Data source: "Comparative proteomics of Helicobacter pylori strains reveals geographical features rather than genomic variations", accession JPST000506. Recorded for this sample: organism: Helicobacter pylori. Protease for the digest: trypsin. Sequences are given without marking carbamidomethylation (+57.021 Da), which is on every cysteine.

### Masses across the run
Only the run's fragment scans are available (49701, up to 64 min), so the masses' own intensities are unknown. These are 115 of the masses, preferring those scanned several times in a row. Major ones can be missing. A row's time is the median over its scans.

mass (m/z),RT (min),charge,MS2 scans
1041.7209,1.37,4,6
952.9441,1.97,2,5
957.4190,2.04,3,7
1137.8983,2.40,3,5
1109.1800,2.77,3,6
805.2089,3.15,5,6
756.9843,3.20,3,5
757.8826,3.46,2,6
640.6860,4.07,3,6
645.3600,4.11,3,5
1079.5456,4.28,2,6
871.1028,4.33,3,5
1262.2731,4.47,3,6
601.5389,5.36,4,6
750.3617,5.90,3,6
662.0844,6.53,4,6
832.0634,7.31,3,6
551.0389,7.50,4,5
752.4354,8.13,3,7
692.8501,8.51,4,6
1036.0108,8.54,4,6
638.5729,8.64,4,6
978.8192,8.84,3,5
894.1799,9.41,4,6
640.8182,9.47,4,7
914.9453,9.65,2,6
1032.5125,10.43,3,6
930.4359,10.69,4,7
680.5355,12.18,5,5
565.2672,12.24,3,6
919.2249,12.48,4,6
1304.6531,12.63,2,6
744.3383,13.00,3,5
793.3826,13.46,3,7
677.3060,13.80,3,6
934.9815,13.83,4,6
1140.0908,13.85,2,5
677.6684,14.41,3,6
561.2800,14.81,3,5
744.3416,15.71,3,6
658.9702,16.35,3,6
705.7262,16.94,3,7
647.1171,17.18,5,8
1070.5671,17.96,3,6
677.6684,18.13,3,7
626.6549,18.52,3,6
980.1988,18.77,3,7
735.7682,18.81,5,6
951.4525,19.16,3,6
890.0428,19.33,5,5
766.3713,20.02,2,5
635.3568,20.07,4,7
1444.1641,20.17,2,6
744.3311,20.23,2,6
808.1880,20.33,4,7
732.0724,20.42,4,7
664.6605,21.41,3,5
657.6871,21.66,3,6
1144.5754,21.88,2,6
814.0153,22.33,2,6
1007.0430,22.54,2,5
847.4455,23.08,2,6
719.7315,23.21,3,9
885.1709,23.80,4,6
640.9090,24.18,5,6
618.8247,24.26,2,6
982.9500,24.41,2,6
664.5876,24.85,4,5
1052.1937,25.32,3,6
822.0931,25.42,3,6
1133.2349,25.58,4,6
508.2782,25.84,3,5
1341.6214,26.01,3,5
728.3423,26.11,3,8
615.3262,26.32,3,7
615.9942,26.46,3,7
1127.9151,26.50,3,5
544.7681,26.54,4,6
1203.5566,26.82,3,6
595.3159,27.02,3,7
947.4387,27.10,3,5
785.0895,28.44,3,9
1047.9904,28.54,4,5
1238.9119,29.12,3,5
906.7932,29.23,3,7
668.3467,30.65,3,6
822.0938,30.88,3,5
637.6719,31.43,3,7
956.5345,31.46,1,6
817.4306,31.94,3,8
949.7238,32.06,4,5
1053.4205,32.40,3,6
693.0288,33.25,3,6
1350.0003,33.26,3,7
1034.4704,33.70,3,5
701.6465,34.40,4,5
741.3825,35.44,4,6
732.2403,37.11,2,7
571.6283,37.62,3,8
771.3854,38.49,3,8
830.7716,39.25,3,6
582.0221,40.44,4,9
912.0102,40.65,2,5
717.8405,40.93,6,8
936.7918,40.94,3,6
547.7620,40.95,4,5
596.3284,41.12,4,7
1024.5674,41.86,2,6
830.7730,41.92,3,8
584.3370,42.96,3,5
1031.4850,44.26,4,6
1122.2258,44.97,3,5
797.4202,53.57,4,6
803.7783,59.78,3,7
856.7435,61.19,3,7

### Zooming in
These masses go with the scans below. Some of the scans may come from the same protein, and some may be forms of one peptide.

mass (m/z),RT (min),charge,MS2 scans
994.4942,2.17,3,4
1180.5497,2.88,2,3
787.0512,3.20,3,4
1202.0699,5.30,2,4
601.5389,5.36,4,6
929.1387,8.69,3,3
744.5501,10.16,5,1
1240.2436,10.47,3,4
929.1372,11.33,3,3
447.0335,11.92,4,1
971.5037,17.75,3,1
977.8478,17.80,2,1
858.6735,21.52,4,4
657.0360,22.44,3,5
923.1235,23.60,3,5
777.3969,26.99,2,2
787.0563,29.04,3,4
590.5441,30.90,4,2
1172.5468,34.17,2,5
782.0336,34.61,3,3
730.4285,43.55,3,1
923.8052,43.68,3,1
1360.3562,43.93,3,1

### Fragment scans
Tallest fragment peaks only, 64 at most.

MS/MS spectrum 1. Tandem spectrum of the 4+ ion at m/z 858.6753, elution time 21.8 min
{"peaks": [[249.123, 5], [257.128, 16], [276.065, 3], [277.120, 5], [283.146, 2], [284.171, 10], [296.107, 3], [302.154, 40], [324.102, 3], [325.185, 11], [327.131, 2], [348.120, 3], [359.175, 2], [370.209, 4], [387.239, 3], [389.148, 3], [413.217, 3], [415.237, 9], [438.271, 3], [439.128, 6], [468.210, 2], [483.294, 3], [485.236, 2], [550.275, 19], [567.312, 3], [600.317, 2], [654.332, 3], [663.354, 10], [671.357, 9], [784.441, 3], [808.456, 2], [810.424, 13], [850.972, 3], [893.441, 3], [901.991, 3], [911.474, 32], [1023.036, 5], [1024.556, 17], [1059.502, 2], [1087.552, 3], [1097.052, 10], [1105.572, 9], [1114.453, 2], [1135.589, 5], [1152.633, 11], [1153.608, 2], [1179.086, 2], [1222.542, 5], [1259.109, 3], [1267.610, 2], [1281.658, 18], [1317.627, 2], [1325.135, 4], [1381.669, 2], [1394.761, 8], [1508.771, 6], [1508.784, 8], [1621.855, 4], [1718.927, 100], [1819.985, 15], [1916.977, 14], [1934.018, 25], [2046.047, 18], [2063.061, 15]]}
Potential peptides: {"GMILGQALDCYFENTPLNLEQLTFLHEHK": "99%"}
Fragment ions: {"249.12": "internal-TF", "276.07": "internal-DC", "277.12": "internal-FE", "284.17": "y2", "296.11": "internal-CY-CO", "302.15": "b3", "324.10": "internal-CY", "325.19": "internal-PLN", "370.21": "internal-LGQA", "389.15": "internal-LDC", "413.22": "y3", "415.24": "b4", "438.27": "internal-PLNL", "439.13": "internal-DCY", "485.24": "internal-NLEQ", "550.28": "y4", "567.31": "internal-PLNLE", "600.32": "b6", "654.33": "b7-NH3", "663.35": "y5", "671.36": "b7", "784.44": "b8", "810.42": "y6", "850.97": "y14-H2O^2", "901.99": "y15-NH3^2", "911.47": "y7", "1023.04": "y17-H2O^2", "1024.56": "y8", "1059.50": "b10", "1097.05": "y18-NH3^2", "1105.57": "y18^2", "1135.59": "y9-NH3", "1152.63": "y9", "1222.54": "b11", "1281.66": "y10", "1394.76": "y11", "1508.78": "y12", "1621.86": "y13", "1718.93": "y14", "1819.99": "y15", "1916.98": "y16-NH3", "1934.02": "y16", "2046.05": "y17-NH3", "2063.06": "y17"}

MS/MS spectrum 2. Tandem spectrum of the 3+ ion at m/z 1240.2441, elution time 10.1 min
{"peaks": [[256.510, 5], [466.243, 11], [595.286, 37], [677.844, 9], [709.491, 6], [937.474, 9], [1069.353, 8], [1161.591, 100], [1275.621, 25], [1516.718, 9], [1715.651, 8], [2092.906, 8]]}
Potential peptides: {"IGVHDNEVFQTLYYEAMM[Oxidation]TGQNPENLIEQYR": "30%", "IGVHDNEVFQTLYYEAM[Oxidation]MTGQNPENLIEQYR": "25%"}
Fragment ions for the first candidate: {"466.24": "y3", "595.29": "y4", "1161.59": "y9", "1275.62": "y10", "1516.72": "b13"}

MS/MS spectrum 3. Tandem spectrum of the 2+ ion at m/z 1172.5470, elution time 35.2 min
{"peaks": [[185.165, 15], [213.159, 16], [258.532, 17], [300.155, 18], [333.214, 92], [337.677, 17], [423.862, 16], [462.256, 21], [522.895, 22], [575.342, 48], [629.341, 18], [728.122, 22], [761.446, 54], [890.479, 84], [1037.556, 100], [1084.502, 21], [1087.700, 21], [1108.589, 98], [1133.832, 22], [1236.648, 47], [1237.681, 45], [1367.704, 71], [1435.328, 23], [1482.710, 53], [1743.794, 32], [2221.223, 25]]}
Potential peptides: {"VLADMAM[Oxidation]NDMQAFESVLESVK": "80%", "VLADM[Oxidation]AMNDMQAFESVLESVK": "15%"}
Fragment ions for the first candidate: {"185.17": "a2", "213.16": "b2", "300.16": "internal-LAD", "333.21": "y3", "462.26": "y4", "575.34": "y5", "761.45": "y7", "890.48": "y8", "1037.56": "y9", "1108.59": "y10", "1236.65": "y11", "1367.70": "y12", "1482.71": "y13", "1743.79": "y15"}

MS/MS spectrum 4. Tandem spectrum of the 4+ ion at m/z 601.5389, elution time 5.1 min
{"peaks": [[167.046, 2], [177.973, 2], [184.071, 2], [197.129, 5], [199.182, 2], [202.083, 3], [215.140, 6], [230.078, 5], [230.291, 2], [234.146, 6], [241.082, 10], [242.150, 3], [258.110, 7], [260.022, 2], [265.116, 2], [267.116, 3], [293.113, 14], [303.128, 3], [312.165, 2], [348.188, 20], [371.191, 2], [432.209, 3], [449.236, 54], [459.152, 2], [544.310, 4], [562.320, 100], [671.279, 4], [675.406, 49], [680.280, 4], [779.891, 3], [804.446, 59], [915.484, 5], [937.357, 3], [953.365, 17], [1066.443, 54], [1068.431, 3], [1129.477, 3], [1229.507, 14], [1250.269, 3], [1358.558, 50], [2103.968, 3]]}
Potential peptides: {"NDDNIDHEIYELQEILTNSK": "99%"}
Fragment ions: {"197.13": "internal-LT-H2O", "202.08": "a2", "215.14": "internal-LT", "230.08": "b2", "234.15": "y2", "242.15": "internal-LQ", "258.11": "internal-QE", "293.11": "internal-YE", "303.13": "internal-TNS", "348.19": "y3", "371.19": "internal-ELQ", "432.21": "y4-NH3", "449.24": "y4", "459.15": "b4", "544.31": "y5-H2O", "562.32": "y5", "675.41": "y6", "804.45": "y7", "915.48": "y8-NH3", "953.37": "b8", "1066.44": "b9", "1229.51": "b10", "1358.56": "b11"}

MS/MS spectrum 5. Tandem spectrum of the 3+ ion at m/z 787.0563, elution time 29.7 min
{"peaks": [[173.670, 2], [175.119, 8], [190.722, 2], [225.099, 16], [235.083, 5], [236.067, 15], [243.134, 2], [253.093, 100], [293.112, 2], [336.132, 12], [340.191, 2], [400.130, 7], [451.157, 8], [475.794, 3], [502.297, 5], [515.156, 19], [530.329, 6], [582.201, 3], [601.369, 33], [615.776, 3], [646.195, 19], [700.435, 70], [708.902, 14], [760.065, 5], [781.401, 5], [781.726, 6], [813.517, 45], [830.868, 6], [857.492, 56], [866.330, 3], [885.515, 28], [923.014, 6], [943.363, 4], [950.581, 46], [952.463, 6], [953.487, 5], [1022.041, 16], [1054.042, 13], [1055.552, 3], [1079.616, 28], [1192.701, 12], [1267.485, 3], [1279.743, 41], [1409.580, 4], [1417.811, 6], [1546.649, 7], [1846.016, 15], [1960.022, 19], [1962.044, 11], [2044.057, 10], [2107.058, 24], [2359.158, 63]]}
Potential peptides: {"DHM[Oxidation]DMPSLHSLEHLVAEIIR": "99%"}
Fragment ions: {"175.12": "y1", "225.10": "a2", "235.08": "b2-H2O", "243.13": "internal-LE", "253.09": "b2", "336.13": "b3-CH4SO", "400.13": "b3", "451.16": "b4-CH4SO", "475.79": "y8^2", "515.16": "b4", "530.33": "y4", "582.20": "b5-CH4SO", "601.37": "y5", "646.20": "b5", "700.44": "y6", "708.90": "y12^2", "813.52": "y7", "857.49": "y15^2", "923.01": "y16^2", "943.36": "b8", "950.58": "y8", "1022.04": "y18-CH4SO^2", "1054.04": "y18^2", "1079.62": "y9", "1192.70": "y10", "1279.74": "y11", "1409.58": "b12", "1546.65": "b13", "1960.02": "y17", "2107.06": "y18", "2359.16": "precursor"}

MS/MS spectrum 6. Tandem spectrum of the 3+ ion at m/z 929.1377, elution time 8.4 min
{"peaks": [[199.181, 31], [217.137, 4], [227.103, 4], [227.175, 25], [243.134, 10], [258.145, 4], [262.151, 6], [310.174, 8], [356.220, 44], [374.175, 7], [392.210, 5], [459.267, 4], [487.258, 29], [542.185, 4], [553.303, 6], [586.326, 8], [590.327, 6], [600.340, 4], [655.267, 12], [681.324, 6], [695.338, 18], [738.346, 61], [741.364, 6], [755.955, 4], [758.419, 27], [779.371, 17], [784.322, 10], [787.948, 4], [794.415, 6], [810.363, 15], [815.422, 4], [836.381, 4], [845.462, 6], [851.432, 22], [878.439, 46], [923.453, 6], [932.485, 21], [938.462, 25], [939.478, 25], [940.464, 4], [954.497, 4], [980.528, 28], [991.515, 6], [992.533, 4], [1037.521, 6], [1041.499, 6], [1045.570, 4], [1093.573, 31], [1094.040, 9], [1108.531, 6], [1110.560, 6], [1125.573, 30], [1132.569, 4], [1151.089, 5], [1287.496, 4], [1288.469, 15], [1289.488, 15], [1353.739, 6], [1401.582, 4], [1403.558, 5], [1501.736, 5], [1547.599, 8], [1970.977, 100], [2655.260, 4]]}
Potential peptides: {"LLEMISQPESGVM[Oxidation]NFLSVAHYLYK": "90%"}
Fragment ions: {"199.18": "a2", "227.18": "b2", "258.15": "internal-SVA", "310.17": "y2", "356.22": "b3", "374.18": "internal-LEM", "487.26": "b4", "586.33": "y4", "600.34": "b5", "794.42": "y6", "815.42": "b7", "923.45": "precursor-NH3^3", "980.53": "y8", "1041.50": "y18-NH3^2", "1110.56": "b10-H2O", "1501.74": "y12", "1970.98": "y17", "2655.26": "y23-NH3"}

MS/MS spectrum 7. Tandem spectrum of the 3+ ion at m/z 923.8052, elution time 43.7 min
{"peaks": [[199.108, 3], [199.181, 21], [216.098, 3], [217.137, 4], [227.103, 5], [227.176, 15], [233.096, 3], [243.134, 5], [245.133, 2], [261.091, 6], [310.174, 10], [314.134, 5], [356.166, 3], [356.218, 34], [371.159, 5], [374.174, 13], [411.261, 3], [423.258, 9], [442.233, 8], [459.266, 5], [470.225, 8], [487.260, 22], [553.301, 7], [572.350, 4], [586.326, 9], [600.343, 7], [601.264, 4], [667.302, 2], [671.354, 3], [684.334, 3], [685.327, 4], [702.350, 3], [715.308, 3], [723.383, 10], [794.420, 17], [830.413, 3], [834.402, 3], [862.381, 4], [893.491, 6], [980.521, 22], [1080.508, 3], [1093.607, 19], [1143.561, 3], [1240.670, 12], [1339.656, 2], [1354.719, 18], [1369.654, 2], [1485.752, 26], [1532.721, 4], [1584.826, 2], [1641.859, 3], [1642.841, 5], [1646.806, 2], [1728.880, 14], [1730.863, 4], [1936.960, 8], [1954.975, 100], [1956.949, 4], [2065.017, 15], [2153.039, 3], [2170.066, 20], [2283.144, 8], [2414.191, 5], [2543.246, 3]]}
Relative to scan 6, the neutral mass is about 16.00 Da lighter. The peaks in common include scan 6's b2, b3, b4, b5, y2, y4, y6 and y8. Shifted by that mass: scan 6's y12 to 1485.75, y17 to 1954.98.
Potential peptides: {"LLEMISQPESGVMNFLSVAHYLYK": "99%"}
Fragment ions: {"199.11": "internal-PE-CO", "199.18": "a2", "216.10": "internal-SQ", "217.14": "internal-MI-CO", "227.10": "internal-PE", "227.18": "b2", "233.10": "internal-EM-CO", "243.13": "internal-LE", "245.13": "internal-MI", "261.09": "internal-EM", "310.17": "y2", "314.13": "internal-PES", "356.17": "internal-LEM-H2O", "356.22": "b3", "371.16": "internal-PESG", "374.17": "internal-LEM", "423.26": "y3", "459.27": "a4", "470.23": "internal-PESGV", "487.26": "b4", "572.35": "a5", "586.33": "y4", "600.34": "b5", "601.26": "internal-PESGVM", "723.38": "y5", "794.42": "y6", "893.49": "y7", "980.52": "y8", "1093.61": "y9", "1240.67": "y10", "1354.72": "y11", "1485.75": "y12", "1584.83": "y13", "1641.86": "y14", "1728.88": "y15", "1936.96": "y17-H2O", "1954.98": "y17", "2065.02": "y18-H2O", "2153.04": "y19-NH3", "2170.07": "y19", "2283.14": "y20", "2414.19": "y21", "2543.25": "y22"}

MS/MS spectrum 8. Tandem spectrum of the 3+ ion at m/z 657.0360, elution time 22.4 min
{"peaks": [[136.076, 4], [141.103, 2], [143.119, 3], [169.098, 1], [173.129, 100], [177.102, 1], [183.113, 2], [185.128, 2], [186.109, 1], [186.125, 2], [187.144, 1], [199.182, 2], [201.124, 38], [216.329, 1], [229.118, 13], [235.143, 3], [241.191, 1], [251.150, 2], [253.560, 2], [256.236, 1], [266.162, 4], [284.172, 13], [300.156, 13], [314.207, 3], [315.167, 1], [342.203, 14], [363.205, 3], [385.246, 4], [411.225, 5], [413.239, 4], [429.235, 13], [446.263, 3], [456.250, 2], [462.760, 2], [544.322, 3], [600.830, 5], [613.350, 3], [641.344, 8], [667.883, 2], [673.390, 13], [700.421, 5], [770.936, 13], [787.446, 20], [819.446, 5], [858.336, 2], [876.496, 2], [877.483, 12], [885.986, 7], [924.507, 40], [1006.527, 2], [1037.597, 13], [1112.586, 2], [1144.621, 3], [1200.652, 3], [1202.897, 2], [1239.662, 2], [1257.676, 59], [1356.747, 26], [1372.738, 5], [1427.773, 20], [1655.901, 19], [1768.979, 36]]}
Potential peptides: {"SLLDLAVGYIHSGVFLHK": "99%"}
Fragment ions: {"136.08": "immonium Y", "173.13": "a2", "183.11": "b2-H2O", "185.13": "internal-LA", "201.12": "b2", "229.12": "internal-LD", "251.15": "internal-IH", "266.16": "y2-H2O", "284.17": "y2", "300.16": "internal-DLA", "314.21": "b3", "342.20": "internal-LLD", "411.23": "b4-H2O", "413.24": "internal-LDLA", "429.24": "b4", "462.76": "y8^2", "544.32": "y4", "600.83": "y10^2", "613.35": "b6", "700.42": "y6", "770.94": "y14^2", "787.45": "y7", "819.45": "y15-H2O^2", "924.51": "y8", "1037.60": "y9", "1200.65": "y10", "1239.66": "y11-H2O", "1257.68": "y11", "1356.75": "y12", "1427.77": "y13", "1655.90": "y15", "1768.98": "y16"}

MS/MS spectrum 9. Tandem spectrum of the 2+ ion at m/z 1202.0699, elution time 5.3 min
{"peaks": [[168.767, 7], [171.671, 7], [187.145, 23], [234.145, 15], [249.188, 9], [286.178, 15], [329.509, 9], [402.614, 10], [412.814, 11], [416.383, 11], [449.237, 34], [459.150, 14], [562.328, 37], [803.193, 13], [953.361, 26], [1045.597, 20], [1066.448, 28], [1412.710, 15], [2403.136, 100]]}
Same neutral mass as scan 4, in a different charge state and at about the same time. Recurring here: scan 4's b4, b8, b9, y2, y4 and y5.
Potential peptides: {"NDDNIDHEIYELQEILTNSK": "90%"}
Fragment ions: {"234.15": "y2", "449.24": "y4", "459.15": "b4", "562.33": "y5", "953.36": "b8", "1045.60": "y9", "1066.45": "b9", "2403.14": "precursor"}

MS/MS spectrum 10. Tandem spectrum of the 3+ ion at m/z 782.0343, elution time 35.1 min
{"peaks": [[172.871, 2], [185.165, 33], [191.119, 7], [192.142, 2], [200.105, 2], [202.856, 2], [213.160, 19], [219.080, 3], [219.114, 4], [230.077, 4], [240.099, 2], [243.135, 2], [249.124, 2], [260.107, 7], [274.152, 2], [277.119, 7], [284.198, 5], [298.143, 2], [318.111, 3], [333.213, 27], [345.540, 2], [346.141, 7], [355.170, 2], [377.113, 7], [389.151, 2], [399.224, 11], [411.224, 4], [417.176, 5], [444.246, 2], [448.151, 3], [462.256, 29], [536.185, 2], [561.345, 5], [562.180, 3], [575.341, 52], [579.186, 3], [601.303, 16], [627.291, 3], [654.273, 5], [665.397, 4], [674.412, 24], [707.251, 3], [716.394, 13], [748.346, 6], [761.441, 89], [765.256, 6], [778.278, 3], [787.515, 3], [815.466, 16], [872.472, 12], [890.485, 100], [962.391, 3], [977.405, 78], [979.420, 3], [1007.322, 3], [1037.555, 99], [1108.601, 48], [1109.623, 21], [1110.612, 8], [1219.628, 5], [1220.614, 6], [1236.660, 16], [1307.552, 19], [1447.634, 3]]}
Potential peptides: {"VLADMAM[Oxidation]NDMQAFESVLESVK": "95%"}
Fragment ions: {"185.17": "a2", "191.12": "internal-AF-CO", "200.11": "internal-QA", "213.16": "b2", "219.08": "internal-AM[Oxidation]", "219.11": "internal-AF", "230.08": "internal-ND", "243.14": "internal-LE", "249.12": "internal-FE-CO", "260.11": "internal-MQ", "277.12": "internal-FE", "284.20": "b3", "318.11": "internal-ADM", "333.21": "y3", "377.11": "internal-M[Oxidation]ND", "389.15": "internal-ADMA", "399.22": "b4", "444.25": "y4-H2O", "448.15": "internal-AM[Oxidation]ND", "462.26": "y4", "575.34": "y5", "601.30": "b6", "674.41": "y6", "748.35": "b7", "761.44": "y7", "872.47": "y8-H2O", "890.49": "y8", "977.41": "b9", "1037.56": "y9", "1108.60": "y10", "1219.63": "y11-NH3", "1236.66": "y11", "1307.55": "b12"}

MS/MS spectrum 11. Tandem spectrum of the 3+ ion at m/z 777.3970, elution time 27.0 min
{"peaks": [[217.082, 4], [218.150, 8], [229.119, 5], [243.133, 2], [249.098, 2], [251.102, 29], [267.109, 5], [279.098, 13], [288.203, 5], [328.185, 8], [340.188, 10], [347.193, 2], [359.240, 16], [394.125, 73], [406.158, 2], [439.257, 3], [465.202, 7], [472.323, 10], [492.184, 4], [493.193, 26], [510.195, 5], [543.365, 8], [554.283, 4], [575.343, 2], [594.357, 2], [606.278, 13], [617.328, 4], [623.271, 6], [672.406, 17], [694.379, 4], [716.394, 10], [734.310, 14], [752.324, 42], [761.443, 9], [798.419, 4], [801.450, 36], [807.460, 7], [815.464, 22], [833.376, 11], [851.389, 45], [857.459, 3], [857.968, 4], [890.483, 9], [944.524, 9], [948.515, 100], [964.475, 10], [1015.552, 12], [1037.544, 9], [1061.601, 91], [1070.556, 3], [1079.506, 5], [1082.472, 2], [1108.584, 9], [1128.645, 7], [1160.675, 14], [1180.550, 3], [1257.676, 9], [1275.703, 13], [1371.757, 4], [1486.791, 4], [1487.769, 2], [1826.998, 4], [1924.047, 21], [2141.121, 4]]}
Potential peptides: {"VLADMAMNDMQAFKSVLESVK selected as M+3": "50%"}
Fragment ions: {"575.34": "y5", "761.44": "y7", "798.42": "y14^2"}

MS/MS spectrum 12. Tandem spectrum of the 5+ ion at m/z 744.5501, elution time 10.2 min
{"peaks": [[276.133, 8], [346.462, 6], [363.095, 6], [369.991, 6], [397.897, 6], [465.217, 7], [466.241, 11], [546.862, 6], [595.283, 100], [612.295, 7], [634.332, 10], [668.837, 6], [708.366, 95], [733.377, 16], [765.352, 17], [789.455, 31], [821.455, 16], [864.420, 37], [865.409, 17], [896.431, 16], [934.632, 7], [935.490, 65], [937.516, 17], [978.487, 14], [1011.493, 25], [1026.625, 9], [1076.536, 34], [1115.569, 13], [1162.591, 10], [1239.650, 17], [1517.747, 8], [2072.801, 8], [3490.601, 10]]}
Potential peptides: {"IGVHDNEVFQTLYYEAMM[Oxidation]TGQNPENLIEQYR": "45%", "IGVHDNEVFQTLYYEAM[Oxidation]MTGQNPENLIEQYR": "45%"}
Fragment ions for the first candidate: {"276.13": "internal-FQ", "466.24": "y3", "595.28": "y4", "708.37": "y5", "765.35": "b7", "821.46": "y6", "864.42": "b8", "935.49": "y7", "1011.49": "b9"}

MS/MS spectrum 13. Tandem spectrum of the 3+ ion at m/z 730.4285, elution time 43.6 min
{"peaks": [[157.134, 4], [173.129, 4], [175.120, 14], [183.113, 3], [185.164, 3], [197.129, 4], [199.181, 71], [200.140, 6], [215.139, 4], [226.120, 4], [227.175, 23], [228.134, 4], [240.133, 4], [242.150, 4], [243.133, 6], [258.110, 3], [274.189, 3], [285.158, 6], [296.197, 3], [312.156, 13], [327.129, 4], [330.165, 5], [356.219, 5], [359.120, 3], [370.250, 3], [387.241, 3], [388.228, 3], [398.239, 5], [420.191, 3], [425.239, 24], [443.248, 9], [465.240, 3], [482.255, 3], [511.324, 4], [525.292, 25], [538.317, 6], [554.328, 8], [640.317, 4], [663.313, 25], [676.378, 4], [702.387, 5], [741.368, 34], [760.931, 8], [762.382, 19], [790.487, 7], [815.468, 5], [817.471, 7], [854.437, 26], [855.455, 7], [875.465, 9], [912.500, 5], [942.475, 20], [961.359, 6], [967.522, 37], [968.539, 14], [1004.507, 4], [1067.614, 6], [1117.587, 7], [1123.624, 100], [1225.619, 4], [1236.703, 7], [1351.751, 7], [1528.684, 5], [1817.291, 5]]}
Potential peptides: {"IIESLIGLNIGVLITDHNVR": "99%"}
Fragment ions: {"175.12": "y1", "197.13": "internal-IT-H2O", "199.18": "a2", "200.14": "internal-LN-CO", "215.14": "internal-IT", "227.18": "b2", "228.13": "internal-LN", "243.13": "internal-IE", "274.19": "y2", "285.16": "internal-GLN", "312.16": "internal-IES-H2O", "330.17": "internal-IES", "356.22": "b3", "388.23": "y3", "398.24": "internal-IGLN", "425.24": "b4-H2O", "443.25": "b4", "525.29": "y4", "538.32": "b5-H2O", "640.32": "y5", "741.37": "y6", "760.93": "y14^2", "817.47": "y15^2", "854.44": "y7", "967.52": "y8", "1123.62": "y10", "1236.70": "y11"}

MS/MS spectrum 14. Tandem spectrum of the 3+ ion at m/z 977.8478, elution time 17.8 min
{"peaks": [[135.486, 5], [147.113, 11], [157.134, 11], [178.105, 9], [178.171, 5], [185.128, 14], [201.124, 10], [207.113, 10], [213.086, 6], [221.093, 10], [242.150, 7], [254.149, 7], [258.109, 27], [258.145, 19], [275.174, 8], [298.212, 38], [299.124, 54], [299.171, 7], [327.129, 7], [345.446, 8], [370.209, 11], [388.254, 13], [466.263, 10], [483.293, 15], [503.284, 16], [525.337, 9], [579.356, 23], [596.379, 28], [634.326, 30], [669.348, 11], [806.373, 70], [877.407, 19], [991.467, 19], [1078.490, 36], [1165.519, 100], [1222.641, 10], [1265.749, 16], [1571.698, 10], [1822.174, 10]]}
Potential peptides: {"LAILNAP[Oxidation]ITLEDIQELSSNAGDMDLQK selected as M+3": "90%"}
Fragment ions: {"147.11": "y1", "157.13": "a2", "185.13": "b2", "201.12": "internal-LS", "242.15": "internal-IQ", "258.11": "internal-QE", "258.15": "y2-NH3", "275.17": "y2", "298.21": "b3", "299.17": "internal-LNA", "388.25": "y3", "503.28": "y4", "525.34": "b5", "579.36": "b6-NH3", "596.38": "b6", "634.33": "y5", "806.37": "y7", "877.41": "y8", "991.47": "y9", "1078.49": "y10", "1165.52": "y11"}

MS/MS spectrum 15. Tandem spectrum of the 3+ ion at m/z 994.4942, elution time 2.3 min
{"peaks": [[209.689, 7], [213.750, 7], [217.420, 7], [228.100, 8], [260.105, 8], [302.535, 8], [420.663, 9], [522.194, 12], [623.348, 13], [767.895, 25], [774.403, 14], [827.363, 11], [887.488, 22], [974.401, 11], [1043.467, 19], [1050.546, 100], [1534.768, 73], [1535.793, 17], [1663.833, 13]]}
Potential peptides: {"TTTFYM[Oxidation]ICGLLEPSGGSVYLNDVDLAK selected as M+1": "60%"}
Fragment ions: {"767.90": "y15^2", "774.40": "y7", "887.49": "y8", "1050.55": "y9", "1534.77": "y15", "1663.83": "y16"}

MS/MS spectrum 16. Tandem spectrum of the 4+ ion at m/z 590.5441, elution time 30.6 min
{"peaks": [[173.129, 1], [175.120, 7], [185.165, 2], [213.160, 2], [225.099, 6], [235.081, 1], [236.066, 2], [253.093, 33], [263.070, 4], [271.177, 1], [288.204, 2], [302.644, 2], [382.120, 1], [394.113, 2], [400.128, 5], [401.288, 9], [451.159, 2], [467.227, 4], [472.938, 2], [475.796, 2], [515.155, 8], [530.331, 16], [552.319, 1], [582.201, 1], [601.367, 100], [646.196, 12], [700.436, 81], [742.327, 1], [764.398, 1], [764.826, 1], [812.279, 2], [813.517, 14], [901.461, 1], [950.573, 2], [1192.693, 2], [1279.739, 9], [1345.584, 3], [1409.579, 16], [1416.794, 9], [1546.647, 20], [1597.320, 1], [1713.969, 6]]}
The same neutral mass as scan 5, at another charge. Recurring here: that scan's y4, y5, y6, y7, y8, y8^2, y10 and y11.
Potential peptides: {"DHM[Oxidation]DMPSLHSLEHLVAEIIR": "99%"}
Fragment ions: {"175.12": "y1", "185.17": "internal-LV-CO", "213.16": "internal-LV", "225.10": "a2", "235.08": "b2-H2O", "253.09": "b2", "263.07": "internal-M[Oxidation]D", "271.18": "y2-NH3", "288.20": "y2", "382.12": "b3-H2O", "394.11": "internal-M[Oxidation]DM", "400.13": "b3", "401.29": "y3", "451.16": "b4-CH4SO", "467.23": "internal-HSLE", "472.94": "y12^3", "475.80": "y8^2", "515.16": "b4", "530.33": "y4", "582.20": "b5-CH4SO", "601.37": "y5", "646.20": "b5", "700.44": "y6", "764.83": "b13-H2O^2", "812.28": "b7-H2O", "813.52": "y7", "950.57": "y8", "1192.69": "y10", "1279.74": "y11", "1345.58": "b12-CH4SO", "1409.58": "b12", "1416.79": "y12", "1546.65": "b13", "1713.97": "y15"}

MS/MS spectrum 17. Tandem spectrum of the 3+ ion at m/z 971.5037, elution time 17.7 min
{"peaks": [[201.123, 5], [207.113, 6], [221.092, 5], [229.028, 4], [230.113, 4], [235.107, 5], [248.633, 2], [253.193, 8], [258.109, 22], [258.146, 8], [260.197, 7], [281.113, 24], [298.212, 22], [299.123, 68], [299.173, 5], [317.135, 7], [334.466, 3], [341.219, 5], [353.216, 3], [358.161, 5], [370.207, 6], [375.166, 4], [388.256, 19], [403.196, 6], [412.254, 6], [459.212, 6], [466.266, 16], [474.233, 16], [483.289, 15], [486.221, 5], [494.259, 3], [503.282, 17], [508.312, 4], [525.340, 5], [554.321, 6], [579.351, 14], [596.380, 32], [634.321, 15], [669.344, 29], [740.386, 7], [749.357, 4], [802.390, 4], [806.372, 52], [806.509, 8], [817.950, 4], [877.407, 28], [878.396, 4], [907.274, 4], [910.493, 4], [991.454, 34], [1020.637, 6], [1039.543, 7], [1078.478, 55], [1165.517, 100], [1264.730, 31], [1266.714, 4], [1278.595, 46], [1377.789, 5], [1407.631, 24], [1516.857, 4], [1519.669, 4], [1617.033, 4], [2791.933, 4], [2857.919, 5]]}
Potential peptides: {"LAILNAPITLEDIQELSSNAGDMDLQK": "99%"}
Fragment ions: {"201.12": "internal-LS", "230.11": "internal-QE-CO", "258.11": "internal-QE", "258.15": "y2-NH3", "298.21": "b3", "299.17": "internal-LNA", "341.22": "internal-ILN", "358.16": "internal-LED", "388.26": "y3", "412.25": "internal-AILN", "486.22": "internal-EDIQ", "503.28": "y4", "508.31": "b5-NH3", "525.34": "b5", "554.32": "internal-PITLE", "579.35": "b6-NH3", "596.38": "b6", "634.32": "y5", "669.34": "internal-PITLED", "749.36": "y6", "806.37": "y7", "806.51": "b8", "877.41": "y8", "991.45": "y9", "1020.64": "b10", "1078.48": "y10", "1165.52": "y11", "1264.73": "b12", "1278.60": "y12", "1377.79": "b13", "1407.63": "y13"}

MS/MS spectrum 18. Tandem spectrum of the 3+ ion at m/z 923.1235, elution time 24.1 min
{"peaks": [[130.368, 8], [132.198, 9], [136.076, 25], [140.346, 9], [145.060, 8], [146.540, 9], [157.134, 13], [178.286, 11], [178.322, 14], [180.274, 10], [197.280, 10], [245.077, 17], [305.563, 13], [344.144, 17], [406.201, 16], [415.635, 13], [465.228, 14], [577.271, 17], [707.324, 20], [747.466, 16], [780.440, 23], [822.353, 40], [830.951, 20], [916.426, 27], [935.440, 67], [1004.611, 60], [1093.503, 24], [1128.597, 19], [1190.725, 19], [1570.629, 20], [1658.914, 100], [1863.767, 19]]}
Potential peptides: {"DAMKMTDLEAQ[Deamidated]KLGSVLLSDVEMGGK": "50%", "DAMKMTDLEAQKLGSVLLSDVEMGGK selected as M+1": "10%"}
Fragment ions for the first candidate: {"822.35": "y8", "935.44": "y9"}

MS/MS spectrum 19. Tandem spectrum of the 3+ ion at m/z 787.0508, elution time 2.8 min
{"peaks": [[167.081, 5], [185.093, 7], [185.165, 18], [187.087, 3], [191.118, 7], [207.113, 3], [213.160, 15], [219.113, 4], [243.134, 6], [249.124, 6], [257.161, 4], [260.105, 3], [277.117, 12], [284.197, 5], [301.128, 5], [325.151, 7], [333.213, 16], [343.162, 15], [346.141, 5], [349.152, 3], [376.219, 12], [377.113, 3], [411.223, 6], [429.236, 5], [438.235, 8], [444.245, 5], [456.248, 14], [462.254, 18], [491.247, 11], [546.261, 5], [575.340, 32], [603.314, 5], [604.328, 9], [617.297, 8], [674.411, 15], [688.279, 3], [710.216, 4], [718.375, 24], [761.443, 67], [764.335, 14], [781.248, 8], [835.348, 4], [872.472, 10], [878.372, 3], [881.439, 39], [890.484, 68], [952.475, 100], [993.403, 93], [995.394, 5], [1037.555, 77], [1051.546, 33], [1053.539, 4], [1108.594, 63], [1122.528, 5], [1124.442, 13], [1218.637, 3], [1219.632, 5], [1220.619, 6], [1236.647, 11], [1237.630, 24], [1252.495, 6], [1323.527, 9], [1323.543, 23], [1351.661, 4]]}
Potential peptides: {"VLADM[Oxidation]AM[Oxidation]NDMQAFKSVLESVK": "90%", "VLADM[Oxidation]AMNDM[Oxidation]QAFKSVLESVK": "5%"}
Fragment ions for the first candidate: {"185.17": "a2", "213.16": "b2", "284.20": "b3", "333.21": "y3", "377.11": "internal-M[Oxidation]ND", "429.24": "internal-SVLE", "444.25": "y4-H2O", "462.25": "y4", "546.26": "b5", "575.34": "y5", "617.30": "b6", "674.41": "y6", "761.44": "y7", "764.34": "b7", "878.37": "b8", "993.40": "b9", "1124.44": "b10", "1252.50": "b11", "1323.54": "b12"}
Further peaks fit a co-eluting peptide: SATTLFGSGWNWVAYNLDTQK [z=3] - y3 376.22, y4 491.25, y5 604.33, y6 718.38, y7 881.44, y8 952.48, y9 1051.55, b11 1122.53, y10 1237.63, y11 1351.66

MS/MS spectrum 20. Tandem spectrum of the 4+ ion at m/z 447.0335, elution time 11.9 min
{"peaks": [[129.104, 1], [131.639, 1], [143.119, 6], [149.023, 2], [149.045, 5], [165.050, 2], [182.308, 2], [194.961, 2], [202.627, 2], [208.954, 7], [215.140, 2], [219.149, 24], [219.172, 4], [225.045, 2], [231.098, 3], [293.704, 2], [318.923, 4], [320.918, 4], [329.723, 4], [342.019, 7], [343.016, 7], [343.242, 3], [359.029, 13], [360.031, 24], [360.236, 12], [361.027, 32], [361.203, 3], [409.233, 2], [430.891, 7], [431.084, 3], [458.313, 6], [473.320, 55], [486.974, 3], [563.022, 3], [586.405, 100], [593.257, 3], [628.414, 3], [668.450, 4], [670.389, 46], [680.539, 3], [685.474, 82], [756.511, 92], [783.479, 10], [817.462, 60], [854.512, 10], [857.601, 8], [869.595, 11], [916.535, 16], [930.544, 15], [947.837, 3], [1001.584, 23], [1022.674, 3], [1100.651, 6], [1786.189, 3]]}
Potential peptides: {"VFGRLITEIAVLLRGK": "90%"}
Fragment ions: {"129.10": "y1-H2O", "215.14": "internal-IT", "219.15": "a2", "231.10": "internal-TE", "293.70": "y5^2", "343.24": "y6^2", "360.24": "y3", "473.32": "y4", "586.41": "y5", "668.45": "y6-NH3", "685.47": "y6", "756.51": "y7", "869.60": "y8", "916.54": "b8", "1100.65": "b10"}

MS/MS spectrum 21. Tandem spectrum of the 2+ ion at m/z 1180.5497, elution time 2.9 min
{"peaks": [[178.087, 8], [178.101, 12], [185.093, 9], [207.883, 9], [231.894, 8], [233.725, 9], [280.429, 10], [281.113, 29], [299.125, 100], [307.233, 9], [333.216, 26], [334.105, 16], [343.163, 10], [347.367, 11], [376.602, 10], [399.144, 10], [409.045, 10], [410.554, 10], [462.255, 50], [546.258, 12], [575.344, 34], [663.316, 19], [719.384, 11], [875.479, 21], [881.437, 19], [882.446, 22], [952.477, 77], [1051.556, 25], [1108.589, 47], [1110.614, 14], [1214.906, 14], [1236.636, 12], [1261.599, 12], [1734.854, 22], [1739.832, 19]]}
Against scan 10, this peptide measures about 16.00 Da heavier. Recurring here: that scan's y3, y4, y5, y10 and y11.
Potential peptides: {"VLADM[Oxidation]AM[Oxidation]NDMQAFESVLESVK": "70%", "VLADM[Oxidation]AMNDM[Oxidation]QAFESVLESVK": "20%"}
Fragment ions for the first candidate: {"333.22": "y3", "334.11": "internal-ADM[Oxidation]", "462.26": "y4", "546.26": "b5", "575.34": "y5", "1108.59": "y10", "1236.64": "y11"}

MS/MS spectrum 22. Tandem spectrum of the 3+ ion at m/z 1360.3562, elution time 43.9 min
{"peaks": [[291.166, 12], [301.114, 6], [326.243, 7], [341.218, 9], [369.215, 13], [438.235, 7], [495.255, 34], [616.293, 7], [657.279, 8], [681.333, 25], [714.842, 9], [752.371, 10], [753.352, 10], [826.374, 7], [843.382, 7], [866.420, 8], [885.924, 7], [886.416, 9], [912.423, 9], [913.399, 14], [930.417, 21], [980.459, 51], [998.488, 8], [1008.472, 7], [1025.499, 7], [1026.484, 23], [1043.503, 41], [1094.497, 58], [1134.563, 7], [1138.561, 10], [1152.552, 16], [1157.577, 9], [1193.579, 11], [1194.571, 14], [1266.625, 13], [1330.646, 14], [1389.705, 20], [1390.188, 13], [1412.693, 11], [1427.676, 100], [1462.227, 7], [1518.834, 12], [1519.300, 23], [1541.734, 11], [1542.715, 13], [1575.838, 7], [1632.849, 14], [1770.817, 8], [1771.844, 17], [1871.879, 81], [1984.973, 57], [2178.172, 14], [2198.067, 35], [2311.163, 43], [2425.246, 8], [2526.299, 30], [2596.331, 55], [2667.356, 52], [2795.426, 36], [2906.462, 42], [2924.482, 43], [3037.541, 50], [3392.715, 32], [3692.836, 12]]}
Potential peptides: {"ISSVNDAENLLQQAATIINVLTTQNPHVNGGGGAWGFSGK": "99%"}
Fragment ions: {"291.17": "y3", "301.11": "internal-NDA", "341.22": "internal-NLL", "369.22": "b4-H2O", "438.24": "y4", "495.26": "y5", "616.29": "b6", "681.33": "y6", "752.37": "y7", "826.37": "y17-H2O^2", "866.42": "y9", "885.92": "y18^2", "912.42": "b9-H2O", "913.40": "b9-NH3", "930.42": "b9", "980.46": "y11", "1025.50": "b10-H2O", "1026.48": "b10-NH3", "1043.50": "b10", "1094.50": "y12", "1138.56": "b11-H2O", "1193.58": "y13", "1266.63": "b12-H2O", "1330.65": "y14", "1389.71": "y28-NH3^2", "1412.69": "b13", "1427.68": "y15", "1462.23": "y29^2", "1541.73": "y16", "1770.82": "y18", "1871.88": "y19", "1984.97": "y20", "2198.07": "y22", "2311.16": "y23", "2596.33": "y26", "2667.36": "y27", "2795.43": "y28", "2906.46": "y29-NH3", "3392.72": "y33", "3692.84": "y36"}

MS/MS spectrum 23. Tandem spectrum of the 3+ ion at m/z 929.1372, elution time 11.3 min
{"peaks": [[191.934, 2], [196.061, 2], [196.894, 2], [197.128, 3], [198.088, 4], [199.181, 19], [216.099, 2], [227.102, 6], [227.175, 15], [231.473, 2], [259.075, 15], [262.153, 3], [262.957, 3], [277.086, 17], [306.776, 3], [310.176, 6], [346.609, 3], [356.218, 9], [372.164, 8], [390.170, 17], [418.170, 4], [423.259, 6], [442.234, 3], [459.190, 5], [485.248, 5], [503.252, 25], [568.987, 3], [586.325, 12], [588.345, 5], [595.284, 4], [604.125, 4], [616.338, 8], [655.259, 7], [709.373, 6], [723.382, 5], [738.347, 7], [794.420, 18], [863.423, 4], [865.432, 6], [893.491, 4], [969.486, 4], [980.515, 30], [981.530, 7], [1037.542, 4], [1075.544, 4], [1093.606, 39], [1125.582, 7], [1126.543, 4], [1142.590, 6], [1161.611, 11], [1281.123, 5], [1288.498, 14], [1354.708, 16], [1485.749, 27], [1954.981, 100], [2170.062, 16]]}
Same precursor as scan 6, but 3 min later. A modification may sit on another residue here, which would move the fragments between the two sites. Shared peaks include scan 6's b2, b3, y2, y4, y6 and y8.
Potential peptides: {"LLEM[Oxidation]ISQPESGVMNFLSVAHYLYK": "99%"}
Fragment ions: {"198.09": "internal-SQ-H2O", "199.18": "a2", "216.10": "internal-SQ", "227.10": "internal-PE", "227.18": "b2", "259.08": "internal-EM[Oxidation]-H2O", "277.09": "internal-EM[Oxidation]", "310.18": "y2", "356.22": "b3", "372.16": "internal-AHY", "390.17": "internal-LEM[Oxidation]", "423.26": "y3", "485.25": "b4-H2O", "503.25": "b4", "586.33": "y4", "588.35": "a5", "616.34": "b5", "723.38": "y5", "794.42": "y6", "893.49": "y7", "969.49": "y17-NH3^2", "980.52": "y8", "1093.61": "y9", "1126.54": "b10-H2O", "1354.71": "y11", "1485.75": "y12", "1954.98": "y17", "2170.06": "y19"}

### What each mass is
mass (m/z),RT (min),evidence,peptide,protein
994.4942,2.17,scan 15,TTTFYM[Oxidation]ICGLLEPSGGSVYLNDVDLAK selected as M+1 (uncertain),"lptB, if the peptide is right"
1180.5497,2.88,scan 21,VLADM[Oxidation]AM[Oxidation]NDMQAFESVLESVK (site uncertain),rplT
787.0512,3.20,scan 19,VLADM[Oxidation]AM[Oxidation]NDMQAFKSVLESVK (site uncertain),a variant or close relative of rplT
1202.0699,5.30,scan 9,NDDNIDHEIYELQEILTNSK,DUF5644 domain-containing protein (A0A7K1NYY0)
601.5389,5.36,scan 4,NDDNIDHEIYELQEILTNSK,DUF5644 domain-containing protein (A0A7K1NYY0)
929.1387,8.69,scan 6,LLEMISQPESGVM[Oxidation]NFLSVAHYLYK,DUF5644 domain-containing protein (A0A7K1NYY0)
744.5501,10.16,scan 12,IGVHDNEVFQTLYYEAMM[Oxidation]TGQNPENLIEQYR (site uncertain),tig
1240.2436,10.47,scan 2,IGVHDNEVFQTLYYEAMM[Oxidation]TGQNPENLIEQYR (only a guess),"tig, if the peptide is right"
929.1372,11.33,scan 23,LLEM[Oxidation]ISQPESGVMNFLSVAHYLYK,DUF5644 domain-containing protein (A0A7K1NYY0)
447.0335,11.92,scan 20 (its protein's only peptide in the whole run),VFGRLITEIAVLLRGK,rplM (rests on one peptide)
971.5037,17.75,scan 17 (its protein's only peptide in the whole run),LAILNAPITLEDIQELSSNAGDMDLQK,DNA polymerase III subunit delta (A0AAE5U7C6) (rests on one peptide)
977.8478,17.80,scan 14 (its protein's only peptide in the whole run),LAILNAP[Oxidation]ITLEDIQELSSNAGDMDLQK selected as M+3,DNA polymerase III subunit delta (A0AAE5U7C6) (rests on one peptide)
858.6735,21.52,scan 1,GMILGQALDCYFENTPLNLEQLTFLHEHK,Farnesyl diphosphate synthase (A0AAD1G3R2)
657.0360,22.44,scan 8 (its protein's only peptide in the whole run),SLLDLAVGYIHSGVFLHK,dnaG (rests on one peptide)
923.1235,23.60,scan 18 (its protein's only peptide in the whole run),DAMKMTDLEAQ[Deamidated]KLGSVLLSDVEMGGK (uncertain),"secD, if the peptide is right (rests on one peptide)"
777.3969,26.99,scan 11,VLADMAMNDMQAFKSVLESVK selected as M+3 (only a guess),"a variant or close relative of rplT, if the peptide is right"
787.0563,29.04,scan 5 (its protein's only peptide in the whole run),DHM[Oxidation]DMPSLHSLEHLVAEIIR,luxS (rests on one peptide)
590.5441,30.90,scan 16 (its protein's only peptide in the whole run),DHM[Oxidation]DMPSLHSLEHLVAEIIR,luxS (rests on one peptide)
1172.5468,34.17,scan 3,VLADMAM[Oxidation]NDMQAFESVLESVK (site uncertain),rplT
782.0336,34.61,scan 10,VLADMAM[Oxidation]NDMQAFESVLESVK,rplT
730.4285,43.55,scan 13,IIESLIGLNIGVLITDHNVR,lptB
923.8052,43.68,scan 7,LLEMISQPESGVMNFLSVAHYLYK,DUF5644 domain-containing protein (A0A7K1NYY0)
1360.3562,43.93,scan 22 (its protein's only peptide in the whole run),ISSVNDAENLLQQAATIINVLTTQNPHVNGGGGAWGFSGK,SabA N-terminal extracellular adhesion domain-containing protein (A0A4Y4WZM6) (rests on one peptide)

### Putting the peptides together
- Scans 3, 10, 19 and 21: 2 peptides of Large ribosomal subunit protein bL20 (rplT, A0A0L0Q7E5) or of its close relatives. Scan 11 may belong here too.
- Scans 4, 6, 7, 9 and 23: 2 peptides of DUF5644 domain-containing protein (F7218_01720, A0A7K1NYY0). These scans cover residues 161-204 of its 495 residues.